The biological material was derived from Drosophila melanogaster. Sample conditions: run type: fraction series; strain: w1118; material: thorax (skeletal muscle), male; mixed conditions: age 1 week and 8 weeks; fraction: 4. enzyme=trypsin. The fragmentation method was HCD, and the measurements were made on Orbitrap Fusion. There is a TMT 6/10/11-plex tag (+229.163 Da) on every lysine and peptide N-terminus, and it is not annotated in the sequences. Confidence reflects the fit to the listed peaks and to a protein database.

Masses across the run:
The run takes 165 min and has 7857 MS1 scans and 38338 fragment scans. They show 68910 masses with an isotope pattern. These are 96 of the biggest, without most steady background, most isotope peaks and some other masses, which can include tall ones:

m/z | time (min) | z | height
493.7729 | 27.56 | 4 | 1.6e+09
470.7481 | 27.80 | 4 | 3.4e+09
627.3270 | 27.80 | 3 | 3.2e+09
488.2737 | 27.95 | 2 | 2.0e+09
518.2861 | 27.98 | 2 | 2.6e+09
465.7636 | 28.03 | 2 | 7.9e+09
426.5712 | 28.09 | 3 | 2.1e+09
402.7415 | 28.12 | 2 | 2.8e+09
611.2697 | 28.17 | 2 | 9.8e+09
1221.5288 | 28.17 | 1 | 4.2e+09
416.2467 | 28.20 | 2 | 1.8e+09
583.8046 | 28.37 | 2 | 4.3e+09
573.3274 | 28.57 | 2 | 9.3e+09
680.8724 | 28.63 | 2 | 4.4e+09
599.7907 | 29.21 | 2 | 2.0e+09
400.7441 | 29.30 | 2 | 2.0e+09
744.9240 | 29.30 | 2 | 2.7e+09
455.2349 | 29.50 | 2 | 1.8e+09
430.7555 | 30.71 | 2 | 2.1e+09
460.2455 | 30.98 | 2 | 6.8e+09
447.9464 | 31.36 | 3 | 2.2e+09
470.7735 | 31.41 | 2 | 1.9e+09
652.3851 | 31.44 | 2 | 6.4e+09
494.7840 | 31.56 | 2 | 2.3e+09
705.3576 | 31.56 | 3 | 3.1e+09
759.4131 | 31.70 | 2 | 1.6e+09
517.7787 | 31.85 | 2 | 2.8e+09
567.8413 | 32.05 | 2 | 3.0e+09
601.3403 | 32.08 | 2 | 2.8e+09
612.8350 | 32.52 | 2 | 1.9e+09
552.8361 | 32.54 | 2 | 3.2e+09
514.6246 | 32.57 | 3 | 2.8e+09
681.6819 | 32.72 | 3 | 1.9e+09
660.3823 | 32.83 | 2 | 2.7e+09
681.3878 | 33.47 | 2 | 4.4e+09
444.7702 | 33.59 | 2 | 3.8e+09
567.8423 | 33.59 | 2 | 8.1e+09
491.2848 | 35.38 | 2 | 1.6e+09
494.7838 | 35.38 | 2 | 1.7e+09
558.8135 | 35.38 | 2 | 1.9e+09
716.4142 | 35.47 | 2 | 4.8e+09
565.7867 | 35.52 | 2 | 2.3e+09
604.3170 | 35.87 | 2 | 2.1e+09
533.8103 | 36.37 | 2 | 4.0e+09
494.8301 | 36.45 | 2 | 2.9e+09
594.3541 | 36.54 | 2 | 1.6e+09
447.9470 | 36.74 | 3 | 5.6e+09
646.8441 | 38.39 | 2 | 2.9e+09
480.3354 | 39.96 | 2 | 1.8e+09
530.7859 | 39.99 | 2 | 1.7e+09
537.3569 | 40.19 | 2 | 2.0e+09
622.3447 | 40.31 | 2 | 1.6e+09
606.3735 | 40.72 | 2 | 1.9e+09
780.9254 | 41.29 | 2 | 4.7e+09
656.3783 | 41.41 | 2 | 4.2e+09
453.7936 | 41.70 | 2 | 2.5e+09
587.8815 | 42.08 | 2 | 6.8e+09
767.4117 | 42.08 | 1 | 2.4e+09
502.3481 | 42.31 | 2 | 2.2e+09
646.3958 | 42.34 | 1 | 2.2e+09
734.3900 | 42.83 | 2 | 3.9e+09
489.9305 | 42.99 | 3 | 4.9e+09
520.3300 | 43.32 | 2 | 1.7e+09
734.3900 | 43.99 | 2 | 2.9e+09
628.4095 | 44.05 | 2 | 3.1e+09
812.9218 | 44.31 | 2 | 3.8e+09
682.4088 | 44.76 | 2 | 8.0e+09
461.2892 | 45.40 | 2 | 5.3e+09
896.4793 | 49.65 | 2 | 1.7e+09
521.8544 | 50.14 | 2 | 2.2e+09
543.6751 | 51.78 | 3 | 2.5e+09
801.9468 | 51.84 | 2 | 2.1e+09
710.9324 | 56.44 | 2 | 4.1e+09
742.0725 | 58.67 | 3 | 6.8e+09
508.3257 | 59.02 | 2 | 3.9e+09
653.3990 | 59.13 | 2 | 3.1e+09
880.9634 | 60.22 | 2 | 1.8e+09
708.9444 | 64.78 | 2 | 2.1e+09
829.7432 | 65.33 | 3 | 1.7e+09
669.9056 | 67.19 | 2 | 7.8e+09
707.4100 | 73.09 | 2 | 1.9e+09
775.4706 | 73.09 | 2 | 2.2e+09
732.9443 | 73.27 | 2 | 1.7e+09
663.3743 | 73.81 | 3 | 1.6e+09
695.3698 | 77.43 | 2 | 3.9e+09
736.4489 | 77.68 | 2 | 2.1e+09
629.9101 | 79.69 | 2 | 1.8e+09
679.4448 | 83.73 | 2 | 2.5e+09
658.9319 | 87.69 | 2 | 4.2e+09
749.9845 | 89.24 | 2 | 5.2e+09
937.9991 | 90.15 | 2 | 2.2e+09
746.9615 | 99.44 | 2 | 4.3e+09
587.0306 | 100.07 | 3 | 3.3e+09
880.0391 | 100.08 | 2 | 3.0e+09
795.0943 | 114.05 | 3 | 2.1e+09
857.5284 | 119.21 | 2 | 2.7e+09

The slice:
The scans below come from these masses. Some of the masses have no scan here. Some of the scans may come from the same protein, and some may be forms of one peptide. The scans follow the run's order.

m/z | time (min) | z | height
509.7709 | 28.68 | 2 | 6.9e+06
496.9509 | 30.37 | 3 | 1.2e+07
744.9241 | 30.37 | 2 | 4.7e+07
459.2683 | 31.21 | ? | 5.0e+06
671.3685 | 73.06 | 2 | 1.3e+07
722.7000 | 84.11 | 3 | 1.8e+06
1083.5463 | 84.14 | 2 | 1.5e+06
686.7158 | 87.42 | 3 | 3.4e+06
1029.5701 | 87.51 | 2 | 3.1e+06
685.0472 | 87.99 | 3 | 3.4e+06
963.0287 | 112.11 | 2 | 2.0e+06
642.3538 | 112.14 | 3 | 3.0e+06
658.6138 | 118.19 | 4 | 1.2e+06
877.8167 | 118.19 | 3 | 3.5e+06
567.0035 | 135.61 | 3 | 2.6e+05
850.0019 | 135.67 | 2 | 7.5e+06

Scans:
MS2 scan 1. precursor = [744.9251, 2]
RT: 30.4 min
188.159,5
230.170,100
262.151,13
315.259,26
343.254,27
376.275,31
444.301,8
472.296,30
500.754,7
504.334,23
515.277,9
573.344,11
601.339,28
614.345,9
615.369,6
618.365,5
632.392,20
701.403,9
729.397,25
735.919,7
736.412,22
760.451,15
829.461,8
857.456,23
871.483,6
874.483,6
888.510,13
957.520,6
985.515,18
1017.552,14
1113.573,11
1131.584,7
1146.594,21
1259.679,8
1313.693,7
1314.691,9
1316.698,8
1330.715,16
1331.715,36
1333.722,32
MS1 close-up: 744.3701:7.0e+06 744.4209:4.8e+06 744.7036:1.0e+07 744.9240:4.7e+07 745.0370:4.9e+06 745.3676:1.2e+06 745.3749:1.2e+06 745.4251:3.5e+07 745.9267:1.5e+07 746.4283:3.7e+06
Fragment matches: whole tag 230.170 | a1 315.259 | b1 343.254 | y1 376.275 | a2 444.301 | b2 472.296 | y2 504.334 | a3 573.344 | b3 601.339 | y3-NH3 615.369 | y3 632.392 | a4 701.403 | b4 729.397 | precursor-H2O++ 735.919 | precursor-NH3++ 736.412 | y4 760.451 | a5 829.461 | b5 857.456 | y5-NH3 871.483 | y5 888.510 | a6 957.520 | b6 985.515 | y6 1017.552 | b7 1113.573 | y7 1146.594
Candidates, best first: {"IEEQQQQK": "99%"}
Protein: tRNA (guanine-N(7)-)-methyltransferase non-catalytic subunit wuho (wuho, Q9W415)

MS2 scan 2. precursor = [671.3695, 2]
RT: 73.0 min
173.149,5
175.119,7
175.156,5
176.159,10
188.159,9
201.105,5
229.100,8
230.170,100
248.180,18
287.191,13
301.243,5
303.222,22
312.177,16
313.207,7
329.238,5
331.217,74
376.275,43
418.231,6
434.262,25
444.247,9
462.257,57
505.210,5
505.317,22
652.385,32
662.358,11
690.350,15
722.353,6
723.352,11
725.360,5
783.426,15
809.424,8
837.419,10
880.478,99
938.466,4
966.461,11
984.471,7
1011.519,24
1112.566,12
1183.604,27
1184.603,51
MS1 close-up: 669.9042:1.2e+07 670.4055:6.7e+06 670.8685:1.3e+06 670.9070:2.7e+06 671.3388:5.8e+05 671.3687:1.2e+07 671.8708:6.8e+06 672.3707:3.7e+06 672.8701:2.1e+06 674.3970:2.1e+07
Fragment matches: int(MP-CO) 201.105 | int(MP) 229.100 | whole tag 230.170 | a1 303.222 | b1 331.217 | y1 376.275 | a2 434.262 | b2-H2O 444.247 | b2 462.257 | int(PMFE) 505.210 | y2 505.317 | y3 652.385 | precursor-H2O++ 662.358 | b4 690.350 | y4 783.426 | a5 809.424 | b5 837.419 | y5 880.478 | a6 938.466 | b6 966.461 | y6 1011.519
Candidates, best first: {"TMPMFEK": "99%"}
Protein: RE18101p (vir-1, Q8SZ36)

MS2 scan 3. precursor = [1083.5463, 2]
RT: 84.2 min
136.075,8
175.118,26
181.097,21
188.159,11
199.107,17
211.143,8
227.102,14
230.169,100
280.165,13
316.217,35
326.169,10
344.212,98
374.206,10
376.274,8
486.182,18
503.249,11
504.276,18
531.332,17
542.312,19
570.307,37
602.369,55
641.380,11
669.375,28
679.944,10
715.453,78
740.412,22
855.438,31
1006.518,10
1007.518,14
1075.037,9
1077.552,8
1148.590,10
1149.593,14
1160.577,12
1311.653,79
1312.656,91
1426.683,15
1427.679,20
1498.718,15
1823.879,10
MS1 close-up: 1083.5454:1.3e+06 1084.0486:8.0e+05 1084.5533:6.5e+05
Fragment matches: Y immonium 136.075 | y1 175.118 | int(PE-CO) 199.107 | int(PI) 211.143 | int(PE) 227.102 | whole tag 230.169 | a1 316.217 | int(PEV) 326.169 | b1 344.212 | int(PIY) 374.206 | int(PIYE) 503.249 | y4 504.276 | a3 542.312 | b3 570.307 | a4 641.380 | b4 669.375 | b5 740.412 | b6 855.438 | y8 1006.518 | precursor-NH3++ 1075.037 | y9 1077.552 | y10 1148.590 | b9 1160.577 | y11 1311.653 | y11 13C 1312.656 | y12 1426.683 | y12 13C 1427.679
Candidates, best first: {"NPEVADYAAPIYELSER": "99%"}
Protein: Imaginal disk growth factor 6 (Idgf6, Q23997)

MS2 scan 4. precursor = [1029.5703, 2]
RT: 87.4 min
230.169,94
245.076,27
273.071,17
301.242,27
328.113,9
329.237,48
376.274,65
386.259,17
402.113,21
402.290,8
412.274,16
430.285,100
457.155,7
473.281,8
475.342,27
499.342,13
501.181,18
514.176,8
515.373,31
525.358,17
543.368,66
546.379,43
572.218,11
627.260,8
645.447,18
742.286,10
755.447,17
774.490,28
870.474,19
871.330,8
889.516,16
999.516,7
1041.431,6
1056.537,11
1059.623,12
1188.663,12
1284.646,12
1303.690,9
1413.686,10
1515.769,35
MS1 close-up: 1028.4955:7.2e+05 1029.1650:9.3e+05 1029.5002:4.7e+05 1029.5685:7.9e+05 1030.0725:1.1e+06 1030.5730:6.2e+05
Fragment matches: whole tag 230.169 | int(DE) 245.076 | a1 301.242 | int(PDD) 328.113 | b1 329.237 | y1 376.274 | a2 402.290 | b2-H2O 412.274 | b2 430.285 | int(PDDE) 457.155 | y2 475.342 | int(PDDEG) 514.176 | a3 515.373 | b3-H2O 525.358 | b3 543.368 | y3 546.379 | int(PDDEGI) 627.260 | y4 645.447 | b5 755.447 | y5 774.490 | b6 870.474 | y6 889.516 | b7 999.516 | b8 1056.537 | y8 1059.623 | y9 1188.663 | b10 1284.646 | y10 1303.690 | b11 1413.686 | y12 1515.769
Candidates, best first: {"VTIPDDEGIDEVAVK": "99%"}
Protein: Muscle-specific protein 300 kDa, isoform G (Msp300, M9MRJ4)

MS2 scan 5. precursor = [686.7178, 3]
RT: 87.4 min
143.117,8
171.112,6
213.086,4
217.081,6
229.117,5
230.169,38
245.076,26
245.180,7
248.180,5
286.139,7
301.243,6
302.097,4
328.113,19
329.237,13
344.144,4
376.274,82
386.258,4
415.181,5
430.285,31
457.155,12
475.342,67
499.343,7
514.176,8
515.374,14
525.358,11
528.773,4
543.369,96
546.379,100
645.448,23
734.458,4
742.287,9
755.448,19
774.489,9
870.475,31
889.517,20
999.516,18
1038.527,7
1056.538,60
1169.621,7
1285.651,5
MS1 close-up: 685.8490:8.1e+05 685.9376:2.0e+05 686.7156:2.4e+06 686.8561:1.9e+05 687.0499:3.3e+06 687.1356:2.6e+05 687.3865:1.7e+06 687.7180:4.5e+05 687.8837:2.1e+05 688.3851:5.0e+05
The same neutral mass as scan 4, at another charge and at about the same time. Shared peaks include that scan's b7, b8, y1, y2, y3, y4, y5 and y6.
Fragment matches: int(GI-CO) 143.117 | int(GI) 171.112 | int(PD) 213.086 | int(DE-CO) 217.081 | int(ID) 229.117 | whole tag 230.169 | int(DE) 245.076 | int(GID) 286.139 | a1 301.243 | int(DEG) 302.097 | int(PDD) 328.113 | b1 329.237 | int(DEV) 344.144 | y1 376.274 | int(DEGI) 415.181 | b2 430.285 | int(PDDE) 457.155 | y2 475.342 | int(PDDEG) 514.176 | a3 515.374 | b3-H2O 525.358 | b3 543.369 | y3 546.379 | y4 645.448 | b5 755.448 | y5 774.489 | b6 870.475 | y6 889.517 | b7 999.516 | b8-H2O 1038.527 | b8 1056.538 | b9 1169.621
Candidates, best first: {"VTIPDDEGIDEVAVK": "99%"}
Protein: Muscle-specific protein 300 kDa, isoform G (Msp300, M9MRJ4)

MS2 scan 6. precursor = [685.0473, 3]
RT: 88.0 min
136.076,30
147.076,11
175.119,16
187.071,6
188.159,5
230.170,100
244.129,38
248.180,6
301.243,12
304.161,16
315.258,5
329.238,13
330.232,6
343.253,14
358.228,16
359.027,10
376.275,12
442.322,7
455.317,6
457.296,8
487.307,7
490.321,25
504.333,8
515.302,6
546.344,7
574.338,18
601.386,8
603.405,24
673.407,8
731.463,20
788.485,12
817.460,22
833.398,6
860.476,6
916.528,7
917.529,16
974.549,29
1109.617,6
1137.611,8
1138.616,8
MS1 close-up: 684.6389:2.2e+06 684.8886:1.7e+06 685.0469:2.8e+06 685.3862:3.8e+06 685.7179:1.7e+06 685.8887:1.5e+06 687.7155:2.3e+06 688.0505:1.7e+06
Fragment matches: Y immonium 136.076 | y1 147.076 | int(GE) 187.071 | whole tag 230.170 | y2 244.129 | a1 315.258 | b1 343.253 | int(KP) 455.317 | int(EK) 487.307 | b2 490.321 | int(SEK) 574.338 | y3 601.386 | b3 603.405 | int(VSEK) 673.407 | b4 731.463 | b5 788.485 | y5 817.460 | y6 916.528 | b6 917.529 | b7 974.549 | a8 1109.617 | b8 1137.611 | b8 13C 1138.616
Candidates, best first: {"LFLQGEGYVSEKPQ": "99%"}
Protein: Misexpression suppressor of KSR 2, isoform B (MESK2, Q9I7V7)

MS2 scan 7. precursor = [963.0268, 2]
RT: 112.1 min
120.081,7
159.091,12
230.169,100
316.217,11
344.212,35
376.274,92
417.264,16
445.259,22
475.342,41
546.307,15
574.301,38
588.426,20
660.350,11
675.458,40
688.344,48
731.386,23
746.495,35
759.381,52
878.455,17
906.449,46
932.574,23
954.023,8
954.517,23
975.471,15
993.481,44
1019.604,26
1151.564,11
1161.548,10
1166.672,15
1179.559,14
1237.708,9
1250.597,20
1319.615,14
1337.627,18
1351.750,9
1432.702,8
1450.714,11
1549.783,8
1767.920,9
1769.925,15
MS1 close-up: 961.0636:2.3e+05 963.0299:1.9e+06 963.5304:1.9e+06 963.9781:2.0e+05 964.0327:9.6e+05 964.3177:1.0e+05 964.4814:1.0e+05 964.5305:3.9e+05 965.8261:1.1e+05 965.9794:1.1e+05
Fragment matches: F immonium 120.081 | W immonium 159.091 | whole tag 230.169 | a1 316.217 | b1 344.212 | y1 376.274 | a2 417.264 | b2 445.259 | y2 475.342 | a3 546.307 | b3 574.301 | y3 588.426 | a4 660.350 | y4 675.458 | b4 688.344 | a5 731.386 | y5 746.495 | b5 759.381 | a6 878.455 | b6 906.449 | y6 932.574 | precursor-H2O++ 954.023 | precursor-NH3++ 954.517 | b7-H2O 975.471 | b7 993.481 | y7 1019.604 | a8 1151.564 | b8-H2O 1161.548 | y8 1166.672 | b8 1179.559 | y9 1237.708 | b9 1250.597 | b10-H2O 1319.615 | b10 1337.627 | y10 1351.750 | b11-H2O 1432.702 | b11 1450.714 | b12 1549.783
Candidates, best first: {"NTENAFSWASLVK": "99%"}
Protein: Muscle-specific protein 300 kDa, isoform G (Msp300, M9MRJ4)

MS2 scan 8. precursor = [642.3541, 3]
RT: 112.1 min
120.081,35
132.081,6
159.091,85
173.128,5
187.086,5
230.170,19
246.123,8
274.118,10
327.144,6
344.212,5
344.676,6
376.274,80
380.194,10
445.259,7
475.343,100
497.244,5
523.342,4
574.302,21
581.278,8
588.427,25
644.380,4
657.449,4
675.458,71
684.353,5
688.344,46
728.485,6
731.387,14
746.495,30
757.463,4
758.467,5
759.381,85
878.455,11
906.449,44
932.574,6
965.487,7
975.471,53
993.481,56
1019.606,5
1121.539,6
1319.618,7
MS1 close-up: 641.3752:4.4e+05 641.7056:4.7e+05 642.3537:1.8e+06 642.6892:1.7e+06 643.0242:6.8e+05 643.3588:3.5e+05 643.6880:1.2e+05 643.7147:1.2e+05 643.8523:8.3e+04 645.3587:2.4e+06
The same neutral mass as scan 7, in a different charge state and at about the same time. The peaks in common include scan 7's b7, y1, y2, y3, y4, y5, y6 and y7.
Fragment matches: F immonium 120.081 | W immonium 159.091 | whole tag 230.170 | int(SW-CO) 246.123 | int(SW) 274.118 | b1 344.212 | y1 376.274 | b2 445.259 | y2 475.343 | b3 574.302 | y3 588.427 | y4-H2O 657.449 | y4 675.458 | b4 688.344 | y5-H2O 728.485 | a5 731.387 | y5 746.495 | b5 759.381 | a6 878.455 | b6 906.449 | y6 932.574 | a7 965.487 | b7-H2O 975.471 | b7 993.481 | y7 1019.606 | b10-H2O 1319.618
Candidates, best first: {"NTENAFSWASLVK": "99%"}
Protein: Muscle-specific protein 300 kDa, isoform G (Msp300, M9MRJ4)

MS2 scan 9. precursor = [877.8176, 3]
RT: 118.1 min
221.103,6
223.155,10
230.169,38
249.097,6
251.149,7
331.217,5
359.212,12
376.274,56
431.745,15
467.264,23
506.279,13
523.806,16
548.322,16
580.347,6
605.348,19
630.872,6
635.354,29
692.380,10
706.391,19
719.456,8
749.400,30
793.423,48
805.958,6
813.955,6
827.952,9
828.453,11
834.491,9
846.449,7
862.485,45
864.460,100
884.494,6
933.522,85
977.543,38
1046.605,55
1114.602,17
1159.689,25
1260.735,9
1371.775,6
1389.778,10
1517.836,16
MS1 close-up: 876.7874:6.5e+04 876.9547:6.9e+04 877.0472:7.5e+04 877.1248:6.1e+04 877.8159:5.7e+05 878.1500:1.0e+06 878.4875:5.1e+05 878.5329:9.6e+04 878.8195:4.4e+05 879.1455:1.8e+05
Fragment matches: int(HI-CO) 223.155 | whole tag 230.169 | int(HI) 251.149 | a1 331.217 | b1 359.212 | y1 376.274 | b2 506.279 | y3 548.322 | b3 605.348 | y4 635.354 | b4 692.380 | y5 706.391 | b5 749.400 | y6 793.423 | b13++ 827.952 | b13++ 13C 828.453 | a6 834.491 | y7-H2O 846.449 | b6 862.485 | y7 864.460 | b14++ 884.494 | b7 933.522 | y8 977.543 | b8 1046.605 | y9 1114.602 | b9 1159.689 | b10 1260.735 | b11-H2O 1371.775 | b11 1389.778 | b12 1517.836
Candidates, best first: {"EFVSGLALLTEQHIASASGDK": "99%"}
Protein: tRNA (guanine-N(7)-)-methyltransferase non-catalytic subunit wuho (wuho, Q9W415)

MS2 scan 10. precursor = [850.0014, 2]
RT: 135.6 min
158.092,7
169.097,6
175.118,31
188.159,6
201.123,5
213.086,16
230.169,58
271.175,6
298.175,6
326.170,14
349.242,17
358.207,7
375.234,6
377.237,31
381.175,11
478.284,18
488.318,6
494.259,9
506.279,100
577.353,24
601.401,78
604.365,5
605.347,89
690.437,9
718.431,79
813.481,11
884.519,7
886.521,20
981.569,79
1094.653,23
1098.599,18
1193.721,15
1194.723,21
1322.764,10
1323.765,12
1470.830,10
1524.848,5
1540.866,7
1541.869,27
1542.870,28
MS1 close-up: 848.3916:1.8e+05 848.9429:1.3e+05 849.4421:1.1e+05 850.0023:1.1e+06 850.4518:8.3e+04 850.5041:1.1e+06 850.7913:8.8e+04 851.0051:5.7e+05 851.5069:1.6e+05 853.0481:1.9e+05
Fragment matches: y1-NH3 158.092 | int(PA) 169.097 | y1 175.118 | int(LS) 201.123 | int(PD) 213.086 | whole tag 230.169 | y2-NH3 271.175 | int(PDI) 326.170 | a1 349.242 | y3-NH3 358.207 | y3 375.234 | b1 377.237 | int(PAPD) 381.175 | a2 478.284 | y4 488.318 | int(PAPDI) 494.259 | b2 506.279 | a3 577.353 | y5 601.401 | b3 605.347 | a4 690.437 | b4 718.431 | y7 813.481 | y8 884.519 | b6 886.521 | y9 981.569 | y10 1094.653 | b8 1098.599 | y11 1193.721 | y11 13C 1194.723 | y12 1322.764 | y12 13C 1323.765
Candidates, best first: {"FEVLPAPDILSLR": "99%"}
Protein: Chloride channel protein 2 (ClC-a, Q9VGH7)

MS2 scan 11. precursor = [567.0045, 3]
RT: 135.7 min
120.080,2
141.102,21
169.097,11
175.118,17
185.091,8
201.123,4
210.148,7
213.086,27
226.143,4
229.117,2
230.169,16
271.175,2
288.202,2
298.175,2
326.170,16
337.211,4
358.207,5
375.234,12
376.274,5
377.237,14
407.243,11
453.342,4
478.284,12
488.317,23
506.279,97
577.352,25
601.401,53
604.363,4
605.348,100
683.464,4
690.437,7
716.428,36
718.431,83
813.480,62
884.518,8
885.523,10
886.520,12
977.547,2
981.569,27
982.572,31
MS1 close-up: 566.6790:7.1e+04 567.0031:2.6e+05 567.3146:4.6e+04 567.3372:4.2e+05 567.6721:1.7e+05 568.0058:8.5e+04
Same neutral mass as scan 10, at another charge and at about the same time. Shared peaks include that scan's b6, y1, y3, y4, y5, y7, y8 and y9.
Fragment matches: F immonium 120.080 | int(PA-CO) 141.102 | int(PA) 169.097 | y1 175.118 | int(PD-CO) 185.091 | int(LS) 201.123 | int(PD) 213.086 | int(EV) 229.117 | whole tag 230.169 | y2-NH3 271.175 | y2 288.202 | int(PDI) 326.170 | y3-NH3 358.207 | y3 375.234 | b1 377.237 | y7++ 407.243 | a2 478.284 | y4 488.317 | b2 506.279 | a3 577.352 | y5 601.401 | b3 605.348 | a4 690.437 | y6 716.428 | b4 718.431 | y7 813.480 | y8 884.518 | b6 886.520 | y9 981.569 | y9 13C 982.572
Candidates, best first: {"FEVLPAPDILSLR": "99%"}
Protein: Chloride channel protein 2 (ClC-a, Q9VGH7)

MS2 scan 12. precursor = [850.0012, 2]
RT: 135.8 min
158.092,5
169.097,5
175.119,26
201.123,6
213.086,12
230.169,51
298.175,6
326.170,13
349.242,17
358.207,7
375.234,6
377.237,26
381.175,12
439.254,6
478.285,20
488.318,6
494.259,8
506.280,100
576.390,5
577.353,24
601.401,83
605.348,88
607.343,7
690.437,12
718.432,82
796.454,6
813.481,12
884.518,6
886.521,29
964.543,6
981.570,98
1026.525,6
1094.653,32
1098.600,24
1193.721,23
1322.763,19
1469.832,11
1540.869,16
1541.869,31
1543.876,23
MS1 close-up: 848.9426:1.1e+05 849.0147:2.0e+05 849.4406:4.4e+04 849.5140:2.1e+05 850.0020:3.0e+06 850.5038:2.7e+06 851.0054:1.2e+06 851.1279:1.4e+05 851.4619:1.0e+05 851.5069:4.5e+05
The same precursor as scan 10 and at about the same time. Shared peaks include scan 10's y4, y5, y7, y8, y9, y10, y11 and y12.
Fragment matches: y1-NH3 158.092 | int(PA) 169.097 | y1 175.119 | int(LS) 201.123 | int(PD) 213.086 | whole tag 230.169 | int(PDI) 326.170 | a1 349.242 | y3-NH3 358.207 | y3 375.234 | b1 377.237 | int(PAPD) 381.175 | int(EVLP) 439.254 | a2 478.285 | y4 488.318 | int(PAPDI) 494.259 | b2 506.280 | a3 577.353 | y5 601.401 | b3 605.348 | int(PAPDIL) 607.343 | a4 690.437 | b4 718.432 | y7-NH3 796.454 | y7 813.481 | y8 884.518 | b6 886.521 | y9-NH3 964.543 | y9 981.570 | y10 1094.653 | b8 1098.600 | y11 1193.721 | y12 1322.763
Candidates, best first: {"FEVLPAPDILSLR": "99%"}
Protein: Chloride channel protein 2 (ClC-a, Q9VGH7)

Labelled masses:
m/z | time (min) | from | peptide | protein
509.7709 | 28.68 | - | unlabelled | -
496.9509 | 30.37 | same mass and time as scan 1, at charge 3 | IEEQQQQK | wuho
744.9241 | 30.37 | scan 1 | IEEQQQQK | wuho
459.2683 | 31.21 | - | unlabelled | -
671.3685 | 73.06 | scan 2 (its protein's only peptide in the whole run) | TMPMFEK | vir-1 (rests on one peptide)
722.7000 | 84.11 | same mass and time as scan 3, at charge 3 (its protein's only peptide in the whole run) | NPEVADYAAPIYELSER | Idgf6 (rests on one peptide)
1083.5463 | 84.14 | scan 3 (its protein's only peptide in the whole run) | NPEVADYAAPIYELSER | Idgf6 (rests on one peptide)
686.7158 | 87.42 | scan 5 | VTIPDDEGIDEVAVK | Msp300
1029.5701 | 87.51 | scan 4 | VTIPDDEGIDEVAVK | Msp300
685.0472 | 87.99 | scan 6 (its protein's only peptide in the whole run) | LFLQGEGYVSEKPQ | MESK2 (rests on one peptide)
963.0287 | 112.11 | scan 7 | NTENAFSWASLVK | Msp300
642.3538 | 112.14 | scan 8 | NTENAFSWASLVK | Msp300
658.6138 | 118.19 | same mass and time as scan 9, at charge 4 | EFVSGLALLTEQHIASASGDK | wuho
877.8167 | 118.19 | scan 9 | EFVSGLALLTEQHIASASGDK | wuho
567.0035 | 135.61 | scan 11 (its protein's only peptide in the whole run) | FEVLPAPDILSLR | ClC-a (rests on one peptide)
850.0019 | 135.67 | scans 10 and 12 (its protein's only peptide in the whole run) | FEVLPAPDILSLR | ClC-a (rests on one peptide)

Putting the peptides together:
- Scans 1 and 9: 2 peptides of tRNA (guanine-N(7)-)-methyltransferase non-catalytic subunit wuho (wuho, Q9W415). These scans cover residues 230-250 and 415-422 of its 424 residues.
- Scans 4, 5, 7 and 8: 2 peptides of Muscle-specific protein 300 kDa, isoform G (Msp300, M9MRJ4). These scans cover residues 3961-3973 and 8787-8801 of its 13540 residues.